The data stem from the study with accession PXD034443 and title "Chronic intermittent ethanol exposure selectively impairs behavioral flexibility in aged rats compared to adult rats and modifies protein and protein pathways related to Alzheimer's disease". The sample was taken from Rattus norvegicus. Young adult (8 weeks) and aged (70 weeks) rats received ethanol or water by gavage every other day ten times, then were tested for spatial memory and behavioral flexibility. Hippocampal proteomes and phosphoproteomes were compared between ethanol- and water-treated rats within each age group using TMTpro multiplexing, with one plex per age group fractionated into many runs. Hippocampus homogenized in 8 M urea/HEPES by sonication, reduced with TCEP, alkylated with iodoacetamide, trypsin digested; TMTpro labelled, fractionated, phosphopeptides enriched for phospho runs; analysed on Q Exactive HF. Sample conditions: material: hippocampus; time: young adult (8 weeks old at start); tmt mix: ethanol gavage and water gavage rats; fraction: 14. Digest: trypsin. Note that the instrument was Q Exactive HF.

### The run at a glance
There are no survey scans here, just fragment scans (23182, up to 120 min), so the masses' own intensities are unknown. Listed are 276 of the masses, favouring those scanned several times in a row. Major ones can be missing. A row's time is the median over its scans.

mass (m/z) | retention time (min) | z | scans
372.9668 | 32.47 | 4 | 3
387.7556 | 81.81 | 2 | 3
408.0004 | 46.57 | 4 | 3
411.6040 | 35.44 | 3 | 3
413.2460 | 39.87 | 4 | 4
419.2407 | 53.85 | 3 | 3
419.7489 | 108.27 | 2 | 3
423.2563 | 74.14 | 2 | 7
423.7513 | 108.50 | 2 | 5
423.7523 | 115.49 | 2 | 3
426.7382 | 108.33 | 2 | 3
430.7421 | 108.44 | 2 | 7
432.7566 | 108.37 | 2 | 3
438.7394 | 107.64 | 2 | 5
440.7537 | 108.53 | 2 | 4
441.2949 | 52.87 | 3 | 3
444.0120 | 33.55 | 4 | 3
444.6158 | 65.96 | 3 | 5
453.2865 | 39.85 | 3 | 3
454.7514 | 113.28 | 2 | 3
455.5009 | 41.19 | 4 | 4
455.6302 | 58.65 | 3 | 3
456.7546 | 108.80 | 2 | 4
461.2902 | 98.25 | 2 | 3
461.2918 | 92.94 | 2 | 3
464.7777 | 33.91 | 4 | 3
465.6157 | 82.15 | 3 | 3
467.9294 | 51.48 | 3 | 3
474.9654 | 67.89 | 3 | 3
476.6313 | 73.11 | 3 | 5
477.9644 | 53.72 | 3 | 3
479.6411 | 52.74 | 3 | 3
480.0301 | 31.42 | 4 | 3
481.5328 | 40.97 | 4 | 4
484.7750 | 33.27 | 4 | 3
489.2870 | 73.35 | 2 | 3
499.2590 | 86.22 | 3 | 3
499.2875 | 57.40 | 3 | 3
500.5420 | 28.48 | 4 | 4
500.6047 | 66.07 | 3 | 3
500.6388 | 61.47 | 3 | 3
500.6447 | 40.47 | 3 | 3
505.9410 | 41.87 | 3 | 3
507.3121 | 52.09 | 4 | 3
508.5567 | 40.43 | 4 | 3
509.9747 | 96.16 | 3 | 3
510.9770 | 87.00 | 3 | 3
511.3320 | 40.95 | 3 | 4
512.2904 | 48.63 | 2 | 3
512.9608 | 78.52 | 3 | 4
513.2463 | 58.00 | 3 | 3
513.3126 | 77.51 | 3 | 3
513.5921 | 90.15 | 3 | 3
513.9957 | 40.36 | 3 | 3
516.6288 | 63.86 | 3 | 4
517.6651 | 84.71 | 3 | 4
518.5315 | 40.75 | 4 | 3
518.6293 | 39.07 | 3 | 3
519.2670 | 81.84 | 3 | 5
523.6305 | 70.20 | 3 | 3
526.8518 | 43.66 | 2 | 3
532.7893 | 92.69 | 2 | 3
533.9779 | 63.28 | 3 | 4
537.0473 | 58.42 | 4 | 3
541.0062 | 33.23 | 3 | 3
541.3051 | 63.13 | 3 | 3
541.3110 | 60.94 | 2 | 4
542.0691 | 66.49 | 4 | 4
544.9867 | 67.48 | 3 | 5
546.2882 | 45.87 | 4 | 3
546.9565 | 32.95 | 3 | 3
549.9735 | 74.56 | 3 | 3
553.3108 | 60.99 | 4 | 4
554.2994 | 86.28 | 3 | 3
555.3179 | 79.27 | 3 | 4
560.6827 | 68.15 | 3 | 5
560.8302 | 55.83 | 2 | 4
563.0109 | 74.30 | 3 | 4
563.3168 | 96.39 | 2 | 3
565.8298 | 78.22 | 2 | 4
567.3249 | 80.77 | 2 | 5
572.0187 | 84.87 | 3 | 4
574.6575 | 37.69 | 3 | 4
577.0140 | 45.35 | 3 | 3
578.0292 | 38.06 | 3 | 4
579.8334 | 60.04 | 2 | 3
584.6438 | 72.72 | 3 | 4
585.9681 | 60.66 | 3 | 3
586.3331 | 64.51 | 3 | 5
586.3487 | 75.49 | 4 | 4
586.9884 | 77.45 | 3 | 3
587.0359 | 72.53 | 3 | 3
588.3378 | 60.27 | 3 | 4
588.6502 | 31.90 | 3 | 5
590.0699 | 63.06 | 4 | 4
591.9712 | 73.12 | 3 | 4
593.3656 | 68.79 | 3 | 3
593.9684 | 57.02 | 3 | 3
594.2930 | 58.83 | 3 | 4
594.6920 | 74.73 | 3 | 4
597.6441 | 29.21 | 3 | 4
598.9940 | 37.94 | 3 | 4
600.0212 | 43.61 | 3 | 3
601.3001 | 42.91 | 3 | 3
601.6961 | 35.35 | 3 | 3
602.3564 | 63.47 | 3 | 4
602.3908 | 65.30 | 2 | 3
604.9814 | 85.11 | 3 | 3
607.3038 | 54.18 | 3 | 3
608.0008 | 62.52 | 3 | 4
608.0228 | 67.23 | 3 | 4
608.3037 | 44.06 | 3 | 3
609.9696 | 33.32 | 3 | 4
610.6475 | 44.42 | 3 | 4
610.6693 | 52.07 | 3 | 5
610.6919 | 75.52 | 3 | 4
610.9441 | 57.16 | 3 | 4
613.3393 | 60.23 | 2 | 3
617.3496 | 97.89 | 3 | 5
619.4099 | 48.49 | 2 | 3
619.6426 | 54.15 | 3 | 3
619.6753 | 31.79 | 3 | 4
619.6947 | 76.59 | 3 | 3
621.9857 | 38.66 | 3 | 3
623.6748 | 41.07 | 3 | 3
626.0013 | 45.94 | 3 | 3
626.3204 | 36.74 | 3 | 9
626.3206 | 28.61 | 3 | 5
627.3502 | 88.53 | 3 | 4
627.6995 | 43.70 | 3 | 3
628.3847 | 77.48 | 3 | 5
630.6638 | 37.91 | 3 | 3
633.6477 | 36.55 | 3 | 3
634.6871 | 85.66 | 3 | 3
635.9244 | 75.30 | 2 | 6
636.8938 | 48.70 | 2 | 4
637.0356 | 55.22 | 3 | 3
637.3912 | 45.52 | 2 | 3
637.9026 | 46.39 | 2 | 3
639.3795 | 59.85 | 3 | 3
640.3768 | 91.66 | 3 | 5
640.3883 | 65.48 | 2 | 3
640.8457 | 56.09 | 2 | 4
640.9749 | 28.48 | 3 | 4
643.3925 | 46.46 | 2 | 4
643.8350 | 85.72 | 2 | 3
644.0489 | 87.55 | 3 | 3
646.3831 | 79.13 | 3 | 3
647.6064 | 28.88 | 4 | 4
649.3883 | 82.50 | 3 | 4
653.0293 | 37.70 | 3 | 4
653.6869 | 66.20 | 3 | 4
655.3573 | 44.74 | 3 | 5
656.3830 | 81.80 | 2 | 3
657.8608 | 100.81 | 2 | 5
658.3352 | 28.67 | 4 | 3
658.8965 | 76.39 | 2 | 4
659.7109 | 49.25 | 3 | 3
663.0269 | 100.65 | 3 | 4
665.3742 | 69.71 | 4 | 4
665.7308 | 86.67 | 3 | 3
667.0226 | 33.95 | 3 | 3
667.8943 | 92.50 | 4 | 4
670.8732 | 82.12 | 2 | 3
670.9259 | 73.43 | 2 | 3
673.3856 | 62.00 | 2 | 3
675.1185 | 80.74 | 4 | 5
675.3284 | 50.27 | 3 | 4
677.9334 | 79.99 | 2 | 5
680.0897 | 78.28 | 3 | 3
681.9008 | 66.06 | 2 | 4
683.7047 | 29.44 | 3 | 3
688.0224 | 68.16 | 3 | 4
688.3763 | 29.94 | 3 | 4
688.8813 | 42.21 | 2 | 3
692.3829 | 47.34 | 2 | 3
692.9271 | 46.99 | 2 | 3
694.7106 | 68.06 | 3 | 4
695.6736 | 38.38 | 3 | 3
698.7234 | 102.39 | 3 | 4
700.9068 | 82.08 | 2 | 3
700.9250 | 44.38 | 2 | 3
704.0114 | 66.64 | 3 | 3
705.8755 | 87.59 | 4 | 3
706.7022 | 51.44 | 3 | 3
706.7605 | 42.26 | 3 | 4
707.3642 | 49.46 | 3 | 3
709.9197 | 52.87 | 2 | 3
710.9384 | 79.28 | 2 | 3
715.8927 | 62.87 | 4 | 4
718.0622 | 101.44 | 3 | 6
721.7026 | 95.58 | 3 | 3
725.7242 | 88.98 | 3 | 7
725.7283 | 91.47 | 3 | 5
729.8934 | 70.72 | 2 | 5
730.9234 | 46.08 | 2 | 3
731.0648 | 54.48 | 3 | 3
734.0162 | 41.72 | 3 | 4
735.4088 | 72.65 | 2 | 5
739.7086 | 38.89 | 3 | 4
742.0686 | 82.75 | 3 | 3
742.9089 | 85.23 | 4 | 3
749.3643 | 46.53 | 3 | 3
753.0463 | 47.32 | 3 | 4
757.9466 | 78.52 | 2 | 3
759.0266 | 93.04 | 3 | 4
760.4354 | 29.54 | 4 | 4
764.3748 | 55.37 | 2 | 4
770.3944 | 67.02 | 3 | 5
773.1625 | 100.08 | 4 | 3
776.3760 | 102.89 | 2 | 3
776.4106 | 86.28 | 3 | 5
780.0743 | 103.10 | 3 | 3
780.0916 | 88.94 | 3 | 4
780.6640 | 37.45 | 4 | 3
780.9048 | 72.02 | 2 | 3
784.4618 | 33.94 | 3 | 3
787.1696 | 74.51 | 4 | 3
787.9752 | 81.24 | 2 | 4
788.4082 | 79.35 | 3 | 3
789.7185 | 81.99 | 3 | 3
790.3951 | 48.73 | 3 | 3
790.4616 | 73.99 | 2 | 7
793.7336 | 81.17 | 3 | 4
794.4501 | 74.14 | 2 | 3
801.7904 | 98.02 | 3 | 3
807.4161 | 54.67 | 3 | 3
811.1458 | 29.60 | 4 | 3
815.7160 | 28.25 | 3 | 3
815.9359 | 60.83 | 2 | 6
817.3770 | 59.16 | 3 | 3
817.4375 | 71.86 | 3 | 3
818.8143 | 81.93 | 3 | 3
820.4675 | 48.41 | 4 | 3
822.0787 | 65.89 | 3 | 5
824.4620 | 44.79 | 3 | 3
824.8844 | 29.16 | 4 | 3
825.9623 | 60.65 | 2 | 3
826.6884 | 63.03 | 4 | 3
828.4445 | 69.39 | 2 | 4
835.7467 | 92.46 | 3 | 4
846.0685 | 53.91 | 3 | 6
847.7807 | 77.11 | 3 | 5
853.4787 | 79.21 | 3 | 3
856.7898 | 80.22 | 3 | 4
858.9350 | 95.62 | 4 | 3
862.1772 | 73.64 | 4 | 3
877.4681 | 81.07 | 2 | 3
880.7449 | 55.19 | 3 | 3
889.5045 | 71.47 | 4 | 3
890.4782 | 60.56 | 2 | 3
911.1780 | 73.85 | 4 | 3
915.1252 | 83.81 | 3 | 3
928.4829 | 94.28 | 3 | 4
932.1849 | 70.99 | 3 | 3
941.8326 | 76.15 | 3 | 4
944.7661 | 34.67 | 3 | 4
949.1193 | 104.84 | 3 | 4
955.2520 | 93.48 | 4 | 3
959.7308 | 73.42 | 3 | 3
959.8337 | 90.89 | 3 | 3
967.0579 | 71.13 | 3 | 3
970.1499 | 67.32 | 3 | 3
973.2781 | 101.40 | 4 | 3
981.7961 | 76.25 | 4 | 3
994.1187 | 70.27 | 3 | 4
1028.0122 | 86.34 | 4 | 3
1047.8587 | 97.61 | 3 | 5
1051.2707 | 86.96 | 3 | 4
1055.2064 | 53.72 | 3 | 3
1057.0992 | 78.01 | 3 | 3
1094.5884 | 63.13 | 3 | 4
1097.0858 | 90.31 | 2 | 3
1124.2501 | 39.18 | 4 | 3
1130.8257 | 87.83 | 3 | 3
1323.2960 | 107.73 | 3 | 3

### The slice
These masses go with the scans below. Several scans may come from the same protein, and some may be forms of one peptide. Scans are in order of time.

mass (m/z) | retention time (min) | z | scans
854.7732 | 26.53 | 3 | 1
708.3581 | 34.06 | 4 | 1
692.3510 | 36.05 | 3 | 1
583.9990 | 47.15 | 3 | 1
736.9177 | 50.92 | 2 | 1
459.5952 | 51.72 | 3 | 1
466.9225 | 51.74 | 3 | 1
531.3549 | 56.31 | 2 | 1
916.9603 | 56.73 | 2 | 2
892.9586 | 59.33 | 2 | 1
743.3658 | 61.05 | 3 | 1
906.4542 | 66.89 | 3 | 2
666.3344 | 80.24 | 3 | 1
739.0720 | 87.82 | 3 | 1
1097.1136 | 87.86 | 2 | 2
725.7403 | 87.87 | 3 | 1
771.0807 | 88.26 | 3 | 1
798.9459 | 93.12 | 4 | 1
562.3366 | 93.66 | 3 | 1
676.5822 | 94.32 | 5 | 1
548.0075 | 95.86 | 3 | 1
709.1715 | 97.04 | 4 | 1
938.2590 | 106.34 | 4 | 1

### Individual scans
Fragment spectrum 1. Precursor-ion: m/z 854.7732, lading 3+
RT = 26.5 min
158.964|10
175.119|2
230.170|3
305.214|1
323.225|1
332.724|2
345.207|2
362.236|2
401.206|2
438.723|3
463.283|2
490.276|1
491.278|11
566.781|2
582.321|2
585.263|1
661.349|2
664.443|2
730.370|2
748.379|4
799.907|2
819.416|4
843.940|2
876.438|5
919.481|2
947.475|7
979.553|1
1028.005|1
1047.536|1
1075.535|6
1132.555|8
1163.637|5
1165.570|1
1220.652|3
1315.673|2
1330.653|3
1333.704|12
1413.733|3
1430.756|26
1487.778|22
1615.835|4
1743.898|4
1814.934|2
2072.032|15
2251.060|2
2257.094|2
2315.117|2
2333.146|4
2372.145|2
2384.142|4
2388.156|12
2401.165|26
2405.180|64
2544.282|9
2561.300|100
Possible sequences: {"(+304.21)-GEP(+15.99)GSAGAQGPP(+15.99)GPSGEEGK(+304.21)R": 0.75, "other": 0.25}
Labelled peaks: 1430.756 y11+, 1487.778 y12+, 2072.032 y19+, 1333.704 y10+, 491.278 b2+, 1132.555 b10+, 947.475 b8+, 1075.535 b9+, 1163.637 y8+, 876.438 b7+, 1743.898 y15+, 748.379 b5+, 819.416 b6+, 1615.835 y13+, 1220.652 y9+, 1413.733 y11-NH3+, 919.481 a8+, 1814.934 y16+, 175.119 y1+, 664.443 y3+, 799.907 y13-NH3++, 730.370 b5-H2O+, 843.940 y14++, 661.349 b4+, 362.236 b1+, 332.724 y3++, 582.321 y8++, 463.283 a2+, 1028.005 y19-NH3++, 490.276 y6++, 1047.536 a9+, 305.214 cleaved tag, 979.553 y6+

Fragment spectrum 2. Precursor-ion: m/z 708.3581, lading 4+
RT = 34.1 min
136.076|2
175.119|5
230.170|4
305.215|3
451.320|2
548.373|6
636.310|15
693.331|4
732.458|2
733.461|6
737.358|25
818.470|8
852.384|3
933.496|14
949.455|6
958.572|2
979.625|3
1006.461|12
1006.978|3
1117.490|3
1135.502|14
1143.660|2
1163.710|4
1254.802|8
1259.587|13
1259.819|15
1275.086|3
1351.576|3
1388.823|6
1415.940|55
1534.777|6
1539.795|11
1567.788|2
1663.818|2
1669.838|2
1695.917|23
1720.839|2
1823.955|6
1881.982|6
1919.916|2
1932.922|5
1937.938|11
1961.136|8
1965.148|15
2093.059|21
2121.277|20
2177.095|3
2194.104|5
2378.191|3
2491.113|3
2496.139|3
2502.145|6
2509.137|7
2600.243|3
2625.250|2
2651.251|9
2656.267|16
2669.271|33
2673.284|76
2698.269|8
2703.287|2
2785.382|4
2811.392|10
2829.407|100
Possible sequences: {"(+304.21)-LREDN(+0.98)NK(+304.21)TDEGPDTPSYNR": 0.98}
Labelled peaks: 737.358 y6+, 1695.917 b9+, 636.310 y5+, 933.496 b5+, 1135.502 y10+, 1006.461 y9+, 818.470 b4+, 1881.982 b11+, 175.119 y1+, 1117.490 y10-H2O+, 2177.095 b14-H2O+, 852.384 y7+, 1006.978 y15++, 1351.576 y12+, 305.215 cleaved tag, 136.076 Imm-Y

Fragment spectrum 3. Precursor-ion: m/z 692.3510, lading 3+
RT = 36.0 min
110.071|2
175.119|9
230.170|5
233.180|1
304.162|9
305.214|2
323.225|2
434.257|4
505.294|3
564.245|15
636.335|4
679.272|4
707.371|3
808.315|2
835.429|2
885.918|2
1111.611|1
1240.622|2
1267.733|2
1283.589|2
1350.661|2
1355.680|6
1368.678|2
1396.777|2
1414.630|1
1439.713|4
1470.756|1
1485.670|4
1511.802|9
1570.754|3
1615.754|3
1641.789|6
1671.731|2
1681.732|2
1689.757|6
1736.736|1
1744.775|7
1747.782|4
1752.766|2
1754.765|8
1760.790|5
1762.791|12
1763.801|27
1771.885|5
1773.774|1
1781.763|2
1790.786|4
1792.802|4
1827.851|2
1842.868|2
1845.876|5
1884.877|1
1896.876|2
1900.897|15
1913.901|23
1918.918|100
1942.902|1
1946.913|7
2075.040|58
Possible sequences: {"(+304.21)-EAMAQK(+304.21)EDMEER": 0.99}
Labelled peaks: 2075.040 precursor+, 564.245 y4+, 304.162 y2+, 1511.802 b8+, 175.119 y1+, 1641.789 y11+, 1771.885 b10+, 636.335 b3+, 679.272 y5+, 434.257 b1+, 1439.713 y9+, 505.294 b2+, 1570.754 y10+, 707.371 b4+, 1267.733 b6+, 1350.661 y8-H2O+, 808.315 y6+, 305.214 cleaved tag, 1368.678 y8+, 835.429 b5+, 1396.777 b7+, 1240.622 y7+

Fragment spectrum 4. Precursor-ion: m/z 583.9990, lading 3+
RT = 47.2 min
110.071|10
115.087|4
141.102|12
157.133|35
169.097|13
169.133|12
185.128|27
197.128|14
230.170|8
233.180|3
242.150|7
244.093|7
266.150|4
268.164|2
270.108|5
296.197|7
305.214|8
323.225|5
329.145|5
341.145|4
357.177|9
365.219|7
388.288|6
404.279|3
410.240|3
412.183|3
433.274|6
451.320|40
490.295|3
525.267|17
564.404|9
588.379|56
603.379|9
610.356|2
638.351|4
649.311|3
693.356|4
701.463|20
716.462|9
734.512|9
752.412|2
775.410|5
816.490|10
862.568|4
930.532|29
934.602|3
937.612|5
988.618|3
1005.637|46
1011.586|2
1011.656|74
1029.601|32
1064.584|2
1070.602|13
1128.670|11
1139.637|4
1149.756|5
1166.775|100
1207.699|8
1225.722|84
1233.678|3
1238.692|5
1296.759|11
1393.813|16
Possible sequences: {"LAGDPAPVVNDIHK(+304.21)": 0.99}
Labelled peaks: 1225.722 y8+, 588.379 y2+, 451.320 y1+, 157.133 a2+, 1029.601 y6+, 930.532 y5+, 185.128 b2+, 701.463 y3+, 525.267 b6+, 1393.813 y10+, 197.128 int(PV), 169.097 int(PA), 141.102 int(PA-CO), 169.133 int(PV-CO), 1296.759 y9+, 1128.670 y7+, 816.490 y4+, 110.071 Imm-H, 357.177 b4+, 305.214 cleaved tag, 365.219 int(PAPV), 244.093 int(AGD), 242.150 b3+, 296.197 int(PVV), 270.108 int(GDP), 329.145 int(VND), 638.351 int(PVVNDI), 266.150 int(PAP), 341.145 int(AGDP), 410.240 int(PVVN), 1011.586 y6-H2O+, 268.164 int(APV)

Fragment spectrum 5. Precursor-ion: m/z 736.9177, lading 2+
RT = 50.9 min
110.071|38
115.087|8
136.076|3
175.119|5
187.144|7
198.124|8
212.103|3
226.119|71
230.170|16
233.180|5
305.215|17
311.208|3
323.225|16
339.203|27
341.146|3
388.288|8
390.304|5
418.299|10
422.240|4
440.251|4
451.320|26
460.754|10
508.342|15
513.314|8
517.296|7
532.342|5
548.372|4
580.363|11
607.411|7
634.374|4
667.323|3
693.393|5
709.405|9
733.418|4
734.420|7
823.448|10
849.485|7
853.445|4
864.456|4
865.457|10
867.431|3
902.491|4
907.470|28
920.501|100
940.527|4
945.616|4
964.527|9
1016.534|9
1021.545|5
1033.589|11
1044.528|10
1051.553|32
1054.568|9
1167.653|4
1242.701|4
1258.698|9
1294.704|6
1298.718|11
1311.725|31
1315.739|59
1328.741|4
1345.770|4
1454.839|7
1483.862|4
Possible sequences: {"TLPQLPNEEK(+304.21)": 0.99}
Labelled peaks: 920.501 y5+, 339.203 int(LPQ), 451.320 y1+, 305.215 cleaved tag, 1033.589 y6+, 580.363 y2+, 460.754 y5++, 823.448 y4+, 709.405 y3+, 1258.698 y8+, 187.144 a2+, 517.296 y6++, 422.240 b4-H2O+, 440.251 b4+, 902.491 y5-H2O+, 341.146 int(PNE)

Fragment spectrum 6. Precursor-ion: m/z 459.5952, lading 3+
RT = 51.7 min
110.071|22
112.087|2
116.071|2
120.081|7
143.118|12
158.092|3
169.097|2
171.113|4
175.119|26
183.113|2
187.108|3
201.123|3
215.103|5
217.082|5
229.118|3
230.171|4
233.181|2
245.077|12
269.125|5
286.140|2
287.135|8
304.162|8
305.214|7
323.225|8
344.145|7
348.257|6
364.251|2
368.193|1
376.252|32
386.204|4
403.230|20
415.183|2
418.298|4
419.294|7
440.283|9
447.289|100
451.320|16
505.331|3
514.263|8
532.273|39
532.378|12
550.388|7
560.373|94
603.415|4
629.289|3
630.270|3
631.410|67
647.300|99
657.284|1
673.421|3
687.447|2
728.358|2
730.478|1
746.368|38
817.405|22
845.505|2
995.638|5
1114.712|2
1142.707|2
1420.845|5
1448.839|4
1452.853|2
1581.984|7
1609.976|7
Possible sequences: {"(+304.21)-AALAVDEVER": 0.99}
Labelled peaks: 447.289 b2+, 647.300 y5+, 560.373 b3+, 631.410 b4+, 532.273 y4+, 746.368 y6+, 376.252 b1+, 175.119 y1+, 817.405 y7+, 403.230 y3+, 245.077 int(DE), 143.118 int(AV-CO), 532.378 a3+, 304.162 y2+, 287.135 y2-NH3+, 514.263 y4-H2O+, 419.294 a2+, 344.145 int(VDE), 305.214 cleaved tag, 348.257 a1+, 215.103 int(VD), 217.082 int(DE-CO), 386.204 y3-NH3+, 603.415 a4+, 171.113 int(AV), 229.118 int(EV), 158.092 y1-NH3+, 201.123 int(EV-CO), 187.108 int(VD-CO), 629.289 y5-H2O+, 630.270 y5-NH3+, 112.087 Imm-R-NH3, 845.505 b6+, 415.183 int(AVDE), 286.140 int(AVD), 728.358 y6-H2O+, 730.478 b5+

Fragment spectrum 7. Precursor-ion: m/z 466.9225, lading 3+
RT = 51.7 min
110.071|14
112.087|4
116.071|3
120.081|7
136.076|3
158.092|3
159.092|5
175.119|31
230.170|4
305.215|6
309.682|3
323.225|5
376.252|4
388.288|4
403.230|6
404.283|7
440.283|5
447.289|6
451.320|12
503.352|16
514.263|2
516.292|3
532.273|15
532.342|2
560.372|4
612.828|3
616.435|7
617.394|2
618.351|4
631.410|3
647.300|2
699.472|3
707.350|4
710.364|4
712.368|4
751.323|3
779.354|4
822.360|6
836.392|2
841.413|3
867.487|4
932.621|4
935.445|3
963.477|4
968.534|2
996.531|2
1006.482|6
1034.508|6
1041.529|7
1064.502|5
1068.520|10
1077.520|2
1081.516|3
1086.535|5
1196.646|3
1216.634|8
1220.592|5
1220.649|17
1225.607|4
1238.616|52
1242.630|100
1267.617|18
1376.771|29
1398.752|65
Against scan 6, this peptide measures about 21.98 Da heavier. Recurring here: scan 6's b1+, b2+, b3+, b4+, y1+, y3+ and y4+. Moved by the same mass: scan 6's b6+ to 867.487.
Possible sequences: {"(+304.21)-AALAVDEVER with a sodium ion in place of a proton (+21.982 Da) (unlocalised)": 0.90}
Labelled peaks: 1398.752 precursor+, 175.119 y1+, 532.273 y4+, 447.289 b2+, 305.215 cleaved tag, 1006.482 y9-NH3+, 822.360 y7-NH3+, 403.230 y3+, 867.487 b6+, 560.372 b3+, 376.252 b1+, 112.087 Imm-R-NH3, 158.092 y1-NH3+, 631.410 b4+, 935.445 y8-NH3+, 751.323 y6-NH3+, 968.534 a7+, 996.531 b7+, 514.263 y4-H2O+

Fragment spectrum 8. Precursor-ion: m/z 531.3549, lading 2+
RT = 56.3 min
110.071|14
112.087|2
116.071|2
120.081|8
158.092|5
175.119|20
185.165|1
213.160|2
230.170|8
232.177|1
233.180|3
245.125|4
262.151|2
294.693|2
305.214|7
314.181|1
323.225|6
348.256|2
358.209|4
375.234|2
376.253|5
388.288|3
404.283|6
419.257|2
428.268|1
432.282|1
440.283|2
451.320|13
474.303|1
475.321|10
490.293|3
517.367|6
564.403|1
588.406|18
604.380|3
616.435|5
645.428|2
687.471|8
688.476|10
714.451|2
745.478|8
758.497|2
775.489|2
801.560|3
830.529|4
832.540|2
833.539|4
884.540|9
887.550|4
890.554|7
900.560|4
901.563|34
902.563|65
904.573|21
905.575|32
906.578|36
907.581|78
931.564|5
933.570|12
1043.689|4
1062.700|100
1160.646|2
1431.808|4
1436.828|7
Possible sequences: {"(+304.21)-AVIVLSR": 0.90}
Labelled peaks: 175.119 y1+, 588.406 b3+, 475.321 b2+, 687.471 b4+, 305.214 cleaved tag, 376.253 b1+, 158.092 y1-NH3+, 245.125 y2-NH3+, 358.209 y3-NH3+, 262.151 y2+, 112.087 Imm-R-NH3, 348.256 a1+, 375.234 y3+, 474.303 y4+

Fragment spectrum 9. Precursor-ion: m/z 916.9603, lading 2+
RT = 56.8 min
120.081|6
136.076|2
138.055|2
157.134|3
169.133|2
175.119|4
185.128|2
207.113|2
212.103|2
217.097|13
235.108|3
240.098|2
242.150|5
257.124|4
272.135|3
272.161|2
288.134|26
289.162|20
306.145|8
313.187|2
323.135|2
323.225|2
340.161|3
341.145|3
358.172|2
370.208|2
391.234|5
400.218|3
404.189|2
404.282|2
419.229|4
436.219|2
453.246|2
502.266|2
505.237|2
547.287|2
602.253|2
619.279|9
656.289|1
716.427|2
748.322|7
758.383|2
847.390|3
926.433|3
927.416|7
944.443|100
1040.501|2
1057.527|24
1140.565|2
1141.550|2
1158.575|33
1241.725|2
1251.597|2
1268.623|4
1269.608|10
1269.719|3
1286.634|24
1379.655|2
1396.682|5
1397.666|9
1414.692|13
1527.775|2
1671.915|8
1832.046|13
Possible sequences: {"FSALQQTLPVENTDNR": 0.99}
Labelled peaks: 944.443 y8+, 1158.575 y10+, 288.134 b3-H2O+, 1057.527 y9+, 1286.634 y11+, 289.162 y2+, 1414.692 y12+, 217.097 b2-H2O+, 1269.608 y11-NH3+, 619.279 y5+, 1397.666 y12-NH3+, 306.145 b3+, 927.416 y8-NH3+, 748.322 y6+, 120.081 Imm-F, 242.150 int(LQ), 1396.682 y12-H2O+, 391.234 a4+, 1268.623 y11-H2O+, 419.229 b4+, 175.119 y1+, 257.124 int(QQ), 340.161 int(QQT-H2O), 235.108 b2+, 400.218 int(SALQ), 157.134 int(AL-CO), 847.390 y7+, 272.135 y2-NH3+, 926.433 y8-H2O+, 185.128 int(AL), 547.287 b5+, 272.161 int(SAL), 505.237 y4+, 207.113 a2+, 758.383 b7-H2O+, 313.187 int(ALQ), 404.189 y3+, 1527.775 y13+, 1141.550 y10-NH3+, 602.253 y5-NH3+, 1140.565 y10-H2O+, 1040.501 y9-NH3+, 370.208 int(LQQ), 358.172 int(QQT), 656.289 int(PVENTD)

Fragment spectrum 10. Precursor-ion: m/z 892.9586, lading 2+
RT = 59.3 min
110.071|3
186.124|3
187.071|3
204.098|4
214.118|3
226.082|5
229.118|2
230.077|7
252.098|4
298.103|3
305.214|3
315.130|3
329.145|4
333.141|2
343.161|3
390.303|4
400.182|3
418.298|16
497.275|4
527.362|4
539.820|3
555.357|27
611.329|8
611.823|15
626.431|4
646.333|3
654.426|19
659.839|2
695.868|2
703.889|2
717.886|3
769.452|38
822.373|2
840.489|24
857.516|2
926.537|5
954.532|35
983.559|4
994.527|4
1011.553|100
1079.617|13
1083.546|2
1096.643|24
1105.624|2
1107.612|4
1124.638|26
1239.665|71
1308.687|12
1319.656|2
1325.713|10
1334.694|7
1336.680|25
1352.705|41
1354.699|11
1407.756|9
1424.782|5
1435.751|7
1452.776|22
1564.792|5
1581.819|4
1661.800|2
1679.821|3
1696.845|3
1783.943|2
Possible sequences: {"(+304.21)-IHVDANGIDNVENA": 0.99}
Labelled peaks: 1011.553 b7+, 1239.665 b9+, 769.452 b4+, 954.532 b6+, 555.357 b2+, 1124.638 b8+, 1336.680 b10-NH3+, 840.489 b5+, 1096.643 a8+, 1452.776 b11+, 654.426 b3+, 418.298 b1+, 611.823 b9-NH3++, 611.329 b9-H2O++, 230.077 int(DN), 1435.751 b11-NH3+, 926.537 a6+, 1424.782 a11+, 1564.792 b12-NH3+, 1581.819 b12+, 390.303 a1+, 204.098 y2+, 994.527 b7-NH3+, 983.559 a7+, 497.275 b7-H2O++, 626.431 a3+, 329.145 int(DNV), 1107.612 b8-NH3+, 527.362 a2+, 186.124 int(NV-CO), 187.071 y2-NH3+, 305.214 cleaved tag, 214.118 int(NV), 400.182 int(VDAN), 110.071 Imm-H, 343.161 int(IDN), 315.130 y3-H2O+, 717.886 b11-H2O++, 229.118 int(ID), 333.141 y3+

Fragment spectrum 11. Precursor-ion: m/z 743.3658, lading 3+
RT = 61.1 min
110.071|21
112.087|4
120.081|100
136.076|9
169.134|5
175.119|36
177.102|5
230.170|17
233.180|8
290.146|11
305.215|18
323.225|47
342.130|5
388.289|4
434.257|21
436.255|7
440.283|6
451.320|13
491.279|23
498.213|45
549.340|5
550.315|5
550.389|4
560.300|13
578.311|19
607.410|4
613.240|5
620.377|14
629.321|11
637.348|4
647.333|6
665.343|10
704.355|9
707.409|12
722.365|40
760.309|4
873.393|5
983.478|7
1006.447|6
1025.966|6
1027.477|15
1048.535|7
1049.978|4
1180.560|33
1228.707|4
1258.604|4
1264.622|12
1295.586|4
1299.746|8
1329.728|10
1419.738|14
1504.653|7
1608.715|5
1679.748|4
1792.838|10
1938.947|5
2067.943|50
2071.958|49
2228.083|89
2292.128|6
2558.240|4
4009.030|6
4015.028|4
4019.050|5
Possible sequences: {"(+304.21)-MLASPEDFETVREEDR": 0.99}
Labelled peaks: 120.081 Imm-F, 2228.083 precursor+, 175.119 y1+, 1180.560 y9+, 305.215 cleaved tag, 620.377 b3+, 707.409 b4+, 290.146 y2+, 1792.838 y15+, 1048.535 b7+, 1504.653 y12-NH3+, 436.255 b1+, 1938.947 b14+, 1608.715 y13+, 549.340 b2+, 342.130 int(PED), 112.087 Imm-R-NH3, 1679.748 y14+, 1295.586 y10+

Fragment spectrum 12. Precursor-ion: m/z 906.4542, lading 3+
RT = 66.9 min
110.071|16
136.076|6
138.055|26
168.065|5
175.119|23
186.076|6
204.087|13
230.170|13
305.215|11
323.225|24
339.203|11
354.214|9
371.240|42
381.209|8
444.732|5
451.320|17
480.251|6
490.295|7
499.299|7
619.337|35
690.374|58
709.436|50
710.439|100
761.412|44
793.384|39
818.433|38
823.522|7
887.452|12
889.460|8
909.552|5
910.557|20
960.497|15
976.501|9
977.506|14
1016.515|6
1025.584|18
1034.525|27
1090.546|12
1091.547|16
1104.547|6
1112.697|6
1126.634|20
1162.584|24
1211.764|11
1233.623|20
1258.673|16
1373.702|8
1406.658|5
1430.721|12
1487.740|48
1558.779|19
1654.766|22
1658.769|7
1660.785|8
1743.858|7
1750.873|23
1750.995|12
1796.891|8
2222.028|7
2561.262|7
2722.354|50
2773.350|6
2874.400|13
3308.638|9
Possible sequences: {"(+304.21)-GGAEAAGSAGGAAGGDMTDSIPLQPVR": 0.90}
Labelled peaks: 690.374 b5+, 709.436 y6+, 761.412 b6+, 371.240 y3+, 818.433 b7+, 619.337 b4+, 175.119 y1+, 1091.547 b11+ isotope, 1090.546 b11+, 887.452 b8-H2O+, 305.215 cleaved tag, 339.203 int(PLQ), 354.214 y3-NH3+, 976.501 b9+, 490.295 b3+, 499.299 y4+, 909.552 y8+

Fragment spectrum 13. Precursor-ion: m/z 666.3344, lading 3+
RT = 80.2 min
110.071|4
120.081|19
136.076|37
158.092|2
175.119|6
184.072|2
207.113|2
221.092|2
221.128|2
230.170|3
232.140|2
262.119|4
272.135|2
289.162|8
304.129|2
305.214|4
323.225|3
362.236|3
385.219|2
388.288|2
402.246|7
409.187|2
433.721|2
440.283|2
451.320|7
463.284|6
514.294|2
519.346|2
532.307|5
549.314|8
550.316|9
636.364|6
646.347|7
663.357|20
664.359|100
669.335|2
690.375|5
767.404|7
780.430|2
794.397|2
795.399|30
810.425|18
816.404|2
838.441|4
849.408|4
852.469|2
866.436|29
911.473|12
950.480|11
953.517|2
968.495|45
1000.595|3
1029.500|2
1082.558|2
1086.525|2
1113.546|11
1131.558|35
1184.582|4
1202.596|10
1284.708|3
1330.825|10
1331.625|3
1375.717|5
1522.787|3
Possible sequences: {"(+304.21)-GTSNMAYGTFNFLGGR": 0.99}
Labelled peaks: 664.359 b4+, 968.495 y9+, 136.076 Imm-Y, 1131.558 y10+, 795.399 b5+, 866.436 b6+, 663.357 y6+, 120.081 Imm-F, 810.425 y7+, 911.473 y8+, 1113.546 y10-H2O+, 950.480 y9-H2O+, 1202.596 y11+, 550.316 b3+, 289.162 y3+, 549.314 y5+, 402.246 y4+, 767.404 a5+, 646.347 b4-H2O+, 175.119 y1+, 636.364 a4+, 463.284 b2+, 532.307 b3-H2O+, 262.119 int(FN), 838.441 a6+, 849.408 b6-NH3+, 305.214 cleaved tag, 1184.582 y11-H2O+, 362.236 b1+, 1029.500 b7+, 158.092 y1-NH3+, 1086.525 b8+, 221.092 int(YG), 409.187 int(FNF), 272.135 y3-NH3+, 232.140 y2+, 385.219 y4-NH3+

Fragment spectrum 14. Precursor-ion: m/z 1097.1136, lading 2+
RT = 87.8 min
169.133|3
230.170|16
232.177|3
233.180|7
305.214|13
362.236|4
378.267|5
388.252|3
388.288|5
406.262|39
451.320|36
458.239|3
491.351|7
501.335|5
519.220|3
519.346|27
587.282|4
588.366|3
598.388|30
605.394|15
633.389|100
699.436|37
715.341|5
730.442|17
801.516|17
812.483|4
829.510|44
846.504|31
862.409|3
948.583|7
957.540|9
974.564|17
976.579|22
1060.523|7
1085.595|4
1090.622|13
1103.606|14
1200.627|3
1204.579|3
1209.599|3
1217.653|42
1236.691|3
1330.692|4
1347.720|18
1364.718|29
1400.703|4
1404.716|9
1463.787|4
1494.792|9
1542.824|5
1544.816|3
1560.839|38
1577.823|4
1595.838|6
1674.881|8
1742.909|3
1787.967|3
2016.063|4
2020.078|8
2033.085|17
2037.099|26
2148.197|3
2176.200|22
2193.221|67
Possible sequences: {"(+304.21)-TLNPVFNEQFTFK(+304.21)": 0.99}
Labelled peaks: 633.389 b3+, 2193.221 precursor+, 829.510 b5+, 1217.653 y7+, 406.262 b1+, 1560.839 y10+, 699.436 y3+, 451.320 y1+, 846.504 y4+, 598.388 y2+, 1364.718 y8+, 519.346 b2+, 976.579 b6+, 1347.720 b9+, 730.442 b4+, 801.516 a5+, 974.564 y5+, 605.394 a3+, 1103.606 y6+, 305.214 cleaved tag, 1090.622 b7+, 1494.792 b10+, 957.540 y5-NH3+, 1674.881 y11+, 491.351 a2+, 948.583 a6+, 1595.838 b11+, 378.267 a1+, 715.341 int(PVFNEQ), 501.335 b2-H2O+, 1542.824 y10-H2O+, 587.282 int(PVFNE), 1085.595 y6-H2O+, 1330.692 b9-NH3+, 812.483 b5-NH3+, 1463.787 y9+, 1577.823 b11-H2O+, 1200.627 y7-NH3+, 458.239 int(NPVF), 1787.967 y12+, 519.220 int(FNEQ), 1742.909 b12+

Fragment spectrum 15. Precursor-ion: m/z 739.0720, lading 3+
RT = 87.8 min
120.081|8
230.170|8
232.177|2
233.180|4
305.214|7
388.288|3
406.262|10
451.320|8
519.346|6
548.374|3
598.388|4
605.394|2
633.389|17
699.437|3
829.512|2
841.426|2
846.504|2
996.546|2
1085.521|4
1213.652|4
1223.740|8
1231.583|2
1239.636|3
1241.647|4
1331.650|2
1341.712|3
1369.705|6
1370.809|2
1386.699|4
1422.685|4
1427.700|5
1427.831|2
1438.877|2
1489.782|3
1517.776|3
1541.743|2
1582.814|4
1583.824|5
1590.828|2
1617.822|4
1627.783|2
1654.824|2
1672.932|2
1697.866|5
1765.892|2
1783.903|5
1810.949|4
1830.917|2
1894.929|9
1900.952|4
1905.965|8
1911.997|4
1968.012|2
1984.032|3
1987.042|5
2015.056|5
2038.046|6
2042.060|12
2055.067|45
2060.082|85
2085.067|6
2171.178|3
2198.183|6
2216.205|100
Relative to scan 14, the neutral mass is about 21.98 Da heavier. The peaks in common include scan 14's b1+, b2+, b3+, b5+, y1+, y2+, y3+ and y4+. Shifted by that mass: that scan's b9+ to 1369.705, b11+ to 1617.822, y7+ to 1239.636, y8+ to 1386.699, y10+ to 1582.814.
Possible sequences: {"(+304.21)-TLNPVFNEQFTFK(+304.21) and a sodium ion in place of a proton (+21.982 Da), position not fixed by the fragments": 0.90}
Labelled peaks: 633.389 b3+, 406.262 b1+, 451.320 y1+, 120.081 Imm-F, 305.214 cleaved tag, 1369.705 b9+, 519.346 b2+, 1583.824 y10+ isotope, 1386.699 y8+, 598.388 y2+, 1213.652 a8+, 1582.814 y10+, 1617.822 b11+, 1241.647 b8+, 699.437 y3+, 1341.712 a9+, 1239.636 y7+, 829.512 b5+, 605.394 a3+, 846.504 y4+

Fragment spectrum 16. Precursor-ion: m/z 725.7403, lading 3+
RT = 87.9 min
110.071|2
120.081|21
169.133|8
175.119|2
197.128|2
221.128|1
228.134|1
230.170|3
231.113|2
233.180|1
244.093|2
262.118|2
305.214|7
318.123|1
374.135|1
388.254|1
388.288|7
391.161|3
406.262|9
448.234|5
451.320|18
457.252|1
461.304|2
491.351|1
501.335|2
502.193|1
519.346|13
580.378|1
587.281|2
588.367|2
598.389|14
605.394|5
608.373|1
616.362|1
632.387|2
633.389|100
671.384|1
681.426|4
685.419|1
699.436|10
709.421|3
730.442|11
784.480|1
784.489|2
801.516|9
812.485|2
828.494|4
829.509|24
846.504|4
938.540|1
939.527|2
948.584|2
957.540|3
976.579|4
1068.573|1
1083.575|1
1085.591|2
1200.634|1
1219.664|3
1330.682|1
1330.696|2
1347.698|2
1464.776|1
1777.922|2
Possible sequences: no confident match

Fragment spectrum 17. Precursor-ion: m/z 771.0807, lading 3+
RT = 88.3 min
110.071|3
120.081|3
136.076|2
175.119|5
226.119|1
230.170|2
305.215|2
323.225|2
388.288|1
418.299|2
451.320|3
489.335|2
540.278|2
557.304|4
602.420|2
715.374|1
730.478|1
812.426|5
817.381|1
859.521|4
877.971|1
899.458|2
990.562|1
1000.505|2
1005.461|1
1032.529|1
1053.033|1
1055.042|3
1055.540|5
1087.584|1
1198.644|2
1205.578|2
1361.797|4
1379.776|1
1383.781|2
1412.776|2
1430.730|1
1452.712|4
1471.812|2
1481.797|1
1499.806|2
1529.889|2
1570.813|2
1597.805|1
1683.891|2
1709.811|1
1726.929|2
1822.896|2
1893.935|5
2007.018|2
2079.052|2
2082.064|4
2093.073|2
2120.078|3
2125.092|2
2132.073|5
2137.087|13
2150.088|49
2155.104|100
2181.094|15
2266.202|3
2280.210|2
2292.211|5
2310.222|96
Possible sequences: unidentified

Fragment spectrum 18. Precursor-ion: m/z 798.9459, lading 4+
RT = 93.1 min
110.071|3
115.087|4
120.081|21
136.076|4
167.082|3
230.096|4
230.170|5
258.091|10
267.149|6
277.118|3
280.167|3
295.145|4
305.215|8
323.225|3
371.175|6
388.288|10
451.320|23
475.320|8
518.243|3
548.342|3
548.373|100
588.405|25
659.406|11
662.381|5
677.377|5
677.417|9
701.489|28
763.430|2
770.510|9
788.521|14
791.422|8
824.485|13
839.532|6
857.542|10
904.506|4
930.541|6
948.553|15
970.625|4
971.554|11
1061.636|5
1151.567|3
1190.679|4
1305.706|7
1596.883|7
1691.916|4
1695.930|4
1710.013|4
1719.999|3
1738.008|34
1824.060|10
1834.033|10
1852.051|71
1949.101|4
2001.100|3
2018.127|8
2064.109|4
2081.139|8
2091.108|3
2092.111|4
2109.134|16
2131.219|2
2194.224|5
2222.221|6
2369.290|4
Possible sequences: {"(+304.21)-GLLLSC(+57.02)IEDK(+304.21)NPC(+57.02)IFFEPK(+304.21)": 0.99}
Labelled peaks: 548.373 y2+, 1852.051 b11+, 1738.008 b10+, 701.489 b4+, 588.405 b3+, 451.320 y1+, 120.081 Imm-F, 2109.134 b13+, 948.553 b6+, 788.521 b5+, 824.485 y4+, 971.554 y5+, 659.406 y3-H2O+, 258.091 int(PC(+57.02)), 1834.033 b11-H2O+, 1824.060 a11+, 770.510 b5-H2O+, 677.417 y3+, 475.320 b2+, 305.215 cleaved tag, 791.422 int(EDK(+304.21)N), 2081.139 a13+, 1305.706 b9+, 1596.883 precursor++, 930.541 b6-H2O+, 371.175 int(PC(+57.02)I), 267.149 int(FF-CO), 2222.221 b14+, 1061.636 b7+, 662.381 int(DK(+304.21)N), 677.377 int(EDK(+304.21)), 2194.224 a14+, 1710.013 a10+, 2092.111 b13-NH3+, 230.096 int(PC(+57.02)-CO), 1949.101 b12+, 2369.290 b15+, 1190.679 b8+, 295.145 int(FF), 1719.999 b10-H2O+, 518.243 int(PC(+57.02)IF), 2091.108 b13-H2O+, 277.118 int(FE)

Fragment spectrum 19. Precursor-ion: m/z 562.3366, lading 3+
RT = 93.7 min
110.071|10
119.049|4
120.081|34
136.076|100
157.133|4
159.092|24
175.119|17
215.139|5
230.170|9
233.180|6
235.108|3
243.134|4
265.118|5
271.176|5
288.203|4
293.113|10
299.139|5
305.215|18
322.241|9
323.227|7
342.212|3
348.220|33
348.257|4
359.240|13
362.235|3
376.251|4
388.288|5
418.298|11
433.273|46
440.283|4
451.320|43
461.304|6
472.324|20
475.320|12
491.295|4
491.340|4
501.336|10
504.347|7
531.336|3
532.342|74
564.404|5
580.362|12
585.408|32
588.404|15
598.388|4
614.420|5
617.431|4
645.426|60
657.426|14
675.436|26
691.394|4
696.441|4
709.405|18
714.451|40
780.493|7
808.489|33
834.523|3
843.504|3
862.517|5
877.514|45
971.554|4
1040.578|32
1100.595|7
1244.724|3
Possible sequences: {"(+304.21)-QVLYYELLAIR": 0.99}
Labelled peaks: 136.076 Imm-Y, 532.342 b2+, 645.426 b3+, 433.273 b1+, 877.514 y7+, 714.451 y6+, 808.489 b4+, 1040.578 y8+, 585.408 y5+, 472.324 y4+, 305.215 cleaved tag, 175.119 y1+, 359.240 y3+, 293.113 int(YE), 504.347 a2+, 780.493 a4+, 1100.595 b6+, 271.176 y2-NH3+, 215.139 int(EL-CO), 265.118 int(YE-CO), 288.203 y2+, 617.431 a3+, 696.441 y6-H2O+, 243.134 int(EL), 971.554 b5+, 342.212 y3-NH3+

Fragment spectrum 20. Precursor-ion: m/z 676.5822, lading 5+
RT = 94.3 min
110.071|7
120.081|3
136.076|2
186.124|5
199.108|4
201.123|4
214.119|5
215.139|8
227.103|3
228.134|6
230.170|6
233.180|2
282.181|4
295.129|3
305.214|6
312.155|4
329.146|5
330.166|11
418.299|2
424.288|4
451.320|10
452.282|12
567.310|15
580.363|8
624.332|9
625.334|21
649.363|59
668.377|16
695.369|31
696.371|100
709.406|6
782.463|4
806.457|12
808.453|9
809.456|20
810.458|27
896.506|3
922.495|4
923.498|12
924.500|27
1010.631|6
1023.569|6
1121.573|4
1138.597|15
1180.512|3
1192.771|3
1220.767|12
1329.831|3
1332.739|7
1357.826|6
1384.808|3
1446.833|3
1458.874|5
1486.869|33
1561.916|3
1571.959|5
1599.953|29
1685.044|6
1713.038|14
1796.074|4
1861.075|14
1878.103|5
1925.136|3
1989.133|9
Possible sequences: {"(+304.21)-IC(+57.02)K(+304.21)PLHELIM(+15.99)QLLEETPEEK(+304.21)": 0.99}
Labelled peaks: 1486.869 b7+, 1599.953 b8+, 1713.038 b9+, 1220.767 b5+, 806.457 y4+, 451.320 y1+, 580.363 y2+, 110.071 Imm-H, 1010.631 b3+, 1357.826 b6+, 305.214 cleaved tag, 709.406 y3+, 1685.044 a9+, 1458.874 a7+, 1571.959 a8+, 1796.074 b10-CH4SO+, 1192.771 a5+, 1329.831 a6+, 418.299 b1+

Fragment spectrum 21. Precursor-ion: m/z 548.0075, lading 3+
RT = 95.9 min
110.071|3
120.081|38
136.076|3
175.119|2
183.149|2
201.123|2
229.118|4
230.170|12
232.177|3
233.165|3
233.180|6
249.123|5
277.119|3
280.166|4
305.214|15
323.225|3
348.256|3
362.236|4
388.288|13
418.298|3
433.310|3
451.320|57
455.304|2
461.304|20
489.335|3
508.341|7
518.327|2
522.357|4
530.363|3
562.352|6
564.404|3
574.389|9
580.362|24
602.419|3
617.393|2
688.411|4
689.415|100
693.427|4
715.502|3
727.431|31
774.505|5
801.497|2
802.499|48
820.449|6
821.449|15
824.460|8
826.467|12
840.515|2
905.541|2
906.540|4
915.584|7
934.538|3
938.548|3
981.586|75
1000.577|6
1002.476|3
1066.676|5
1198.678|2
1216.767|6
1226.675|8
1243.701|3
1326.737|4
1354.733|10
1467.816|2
Possible sequences: {"(+304.21)-GVIDLIFEK(+304.21)": 0.99}
Labelled peaks: 689.415 b4+, 451.320 y1+, 802.499 b5+, 120.081 Imm-F, 727.431 y3+, 580.362 y2+, 461.304 b2+, 305.214 cleaved tag, 574.389 b3+, 915.584 b6+, 562.352 y2-H2O+, 774.505 a5+, 249.123 int(FE-CO), 229.118 int(ID), 362.236 b1+, 433.310 a2+, 277.119 int(FE), 840.515 y4+, 201.123 int(ID-CO)

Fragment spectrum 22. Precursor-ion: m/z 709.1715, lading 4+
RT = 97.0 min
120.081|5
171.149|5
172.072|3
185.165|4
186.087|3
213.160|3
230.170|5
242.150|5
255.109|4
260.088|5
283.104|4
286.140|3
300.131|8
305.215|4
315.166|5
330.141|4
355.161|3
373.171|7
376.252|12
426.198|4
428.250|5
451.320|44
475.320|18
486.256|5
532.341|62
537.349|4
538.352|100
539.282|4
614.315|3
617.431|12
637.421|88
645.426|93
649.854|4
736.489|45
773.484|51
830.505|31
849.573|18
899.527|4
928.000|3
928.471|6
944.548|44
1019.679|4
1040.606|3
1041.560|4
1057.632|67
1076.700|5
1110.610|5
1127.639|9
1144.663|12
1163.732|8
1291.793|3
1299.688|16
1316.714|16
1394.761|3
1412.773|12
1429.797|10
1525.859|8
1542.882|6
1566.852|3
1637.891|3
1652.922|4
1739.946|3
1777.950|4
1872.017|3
Possible sequences: {"(+304.21)-AVGIQGNLSGDLLQSGGLLVVSK(+304.21)": 0.99}
Labelled peaks: 538.352 y2+, 645.426 b4+, 637.421 y3+, 1057.632 b8+, 532.341 b3+, 773.484 b5+, 736.489 y4+, 451.320 y1+, 944.548 b7+, 830.505 b6+, 849.573 y5+, 475.320 b2+, 1316.714 b11+, 1299.688 b11-NH3+, 1412.773 b12-NH3+, 376.252 b1+, 1144.663 b9+, 617.431 a4+, 1429.797 b12+, 1127.639 b9-NH3+, 1163.732 y9+, 1525.859 b13-NH3+, 300.131 int(QGN), 373.171 int(LSGD), 1542.882 b13+, 1076.700 y8+, 315.166 int(NLS), 242.150 int(IQ), 260.088 int(SGD), 305.215 cleaved tag, 1652.922 b14-H2O+, 185.165 int(LV-CO), 1019.679 y7+, 330.141 int(QSGG), 1739.946 b15-H2O+, 186.087 int(QG), 1872.017 b17+, 286.140 int(GDL), 172.072 int(GN), 1040.606 b8-NH3+, 1291.793 y10+, 213.160 int(LV)

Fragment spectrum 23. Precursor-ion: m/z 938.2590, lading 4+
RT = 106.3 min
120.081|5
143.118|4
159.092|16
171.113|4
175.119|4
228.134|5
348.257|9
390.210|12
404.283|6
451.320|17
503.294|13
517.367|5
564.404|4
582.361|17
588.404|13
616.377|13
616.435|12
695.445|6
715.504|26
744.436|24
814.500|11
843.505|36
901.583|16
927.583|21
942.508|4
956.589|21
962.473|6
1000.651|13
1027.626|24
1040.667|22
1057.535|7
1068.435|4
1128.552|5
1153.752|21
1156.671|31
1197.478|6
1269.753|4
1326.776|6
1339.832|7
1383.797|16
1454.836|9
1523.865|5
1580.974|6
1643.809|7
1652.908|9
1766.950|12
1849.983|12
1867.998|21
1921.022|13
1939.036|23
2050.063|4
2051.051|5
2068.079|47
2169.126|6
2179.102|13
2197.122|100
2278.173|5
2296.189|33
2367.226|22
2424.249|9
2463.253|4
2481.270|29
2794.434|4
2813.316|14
Possible sequences: {"(+304.21)-VIVVWVGTNNHENTAEEVAGGIEAIVQLINTR": 0.99}
Labelled peaks: 2197.122 b17+, 2068.079 b16+, 843.505 y7+, 2296.189 b18+, 1156.671 y10+, 2481.270 b21+, 715.504 b4+, 1027.626 y9+, 744.436 y6+, 1939.036 b15+, 2367.226 b19+, 1867.998 b14+, 956.589 y8+, 901.583 b5+, 1383.797 y13+, 159.092 Imm-W, 1921.022 b15-H2O+, 616.377 y5+, 503.294 y4+, 2179.102 b17-H2O+, 1000.651 b6+, 1766.950 b13+, 390.210 y3+, 1849.983 b14-H2O+, 616.435 b3+, 1652.908 b12+, 2424.249 b20+, 1454.836 y14+, 2169.126 a17+, 1326.776 y12+, 404.283 b1+, 517.367 b2+, 2051.051 b16-NH3+, 2278.173 b18-H2O+, 1523.865 b11+, 228.134 int(VQ), 175.119 y1+, 1269.753 y11+, 2050.063 b16-H2O+, 2463.253 b21-H2O+, 143.118 int(VA-CO), 2794.434 b24+, 171.113 int(VA)

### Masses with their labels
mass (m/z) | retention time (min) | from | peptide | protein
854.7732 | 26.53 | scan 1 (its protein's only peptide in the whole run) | (+304.21)-GEP(+15.99)GSAGAQGPP(+15.99)GPSGEEGK(+304.21)R (uncertain) | Col1a2, if the peptide is right (rests on one peptide)
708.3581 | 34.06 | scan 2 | (+304.21)-LREDN(+0.98)NK(+304.21)TDEGPDTPSYNR | Cep170
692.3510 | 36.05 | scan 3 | (+304.21)-EAMAQK(+304.21)EDMEER | Ppfia2
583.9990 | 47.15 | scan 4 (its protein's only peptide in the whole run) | LAGDPAPVVNDIHK(+304.21) | Dag1 (rests on one peptide)
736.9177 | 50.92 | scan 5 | TLPQLPNEEK(+304.21) | Cep170
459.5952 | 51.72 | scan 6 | (+304.21)-AALAVDEVER | Eif4g1
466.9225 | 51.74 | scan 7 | (+304.21)-AALAVDEVER plus a sodium ion in place of a proton (+21.982 Da), site not determined | Eif4g1
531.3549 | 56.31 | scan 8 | (+304.21)-AVIVLSR | Gpcpd1
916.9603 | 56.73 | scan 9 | FSALQQTLPVENTDNR | Eif4g1
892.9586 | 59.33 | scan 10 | (+304.21)-IHVDANGIDNVENA | Gpcpd1
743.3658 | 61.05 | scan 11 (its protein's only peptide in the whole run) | (+304.21)-MLASPEDFETVREEDR | Epb41l1 (or a close relative) (rests on one peptide)
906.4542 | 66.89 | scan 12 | (+304.21)-GGAEAAGSAGGAAGGDMTDSIPLQPVR | Atp9a
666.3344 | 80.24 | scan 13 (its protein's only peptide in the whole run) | (+304.21)-GTSNMAYGTFNFLGGR | Unc5a (rests on one peptide)
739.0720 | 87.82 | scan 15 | (+304.21)-TLNPVFNEQFTFK(+304.21) + a sodium ion in place of a proton (+21.982 Da) (site open) | Syt1
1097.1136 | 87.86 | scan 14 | (+304.21)-TLNPVFNEQFTFK(+304.21) | Syt1
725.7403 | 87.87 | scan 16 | unassigned | -
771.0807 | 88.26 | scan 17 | unassigned | -
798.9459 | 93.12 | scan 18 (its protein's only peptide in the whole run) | (+304.21)-GLLLSC(+57.02)IEDK(+304.21)NPC(+57.02)IFFEPK(+304.21) | Bckdhb (rests on one peptide)
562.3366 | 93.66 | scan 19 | (+304.21)-QVLYYELLAIR | a variant or close relative of Ago1
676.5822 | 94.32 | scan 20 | (+304.21)-IC(+57.02)K(+304.21)PLHELIM(+15.99)QLLEETPEEK(+304.21) | Pafah1b2
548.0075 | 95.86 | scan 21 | (+304.21)-GVIDLIFEK(+304.21) | Eif4g1
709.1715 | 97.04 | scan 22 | (+304.21)-AVGIQGNLSGDLLQSGGLLVVSK(+304.21) | Prxl2b
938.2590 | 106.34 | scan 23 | (+304.21)-VIVVWVGTNNHENTAEEVAGGIEAIVQLINTR | Pafah1b2

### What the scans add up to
- Scans 2 and 5: 2 peptides of Centrosomal protein 170 (Cep170, A0A0G2K315). These scans cover residues 701-710 and 961-979 of its 1650 residues.
- Scans 6, 7, 9 and 21: 3 peptides of Eukaryotic translation initiation factor 4 gamma 1 (Eif4g1, D3ZU13). These scans cover residues 799-807, 1124-1139 and 1234-1243 of its 1599 residues.
- Scans 8 and 10: 2 peptides of Glycerophosphocholine phosphodiesterase GPCPD1 (Gpcpd1, Q80VJ4). These scans cover residues 52-58 and 659-672 of its 672 residues.
- Scans 20 and 23: 2 peptides of Platelet-activating factor acetylhydrolase IB subunit alpha2 (Pafah1b2, O35264). These scans cover residues 97-128 and 205-224 of its 229 residues.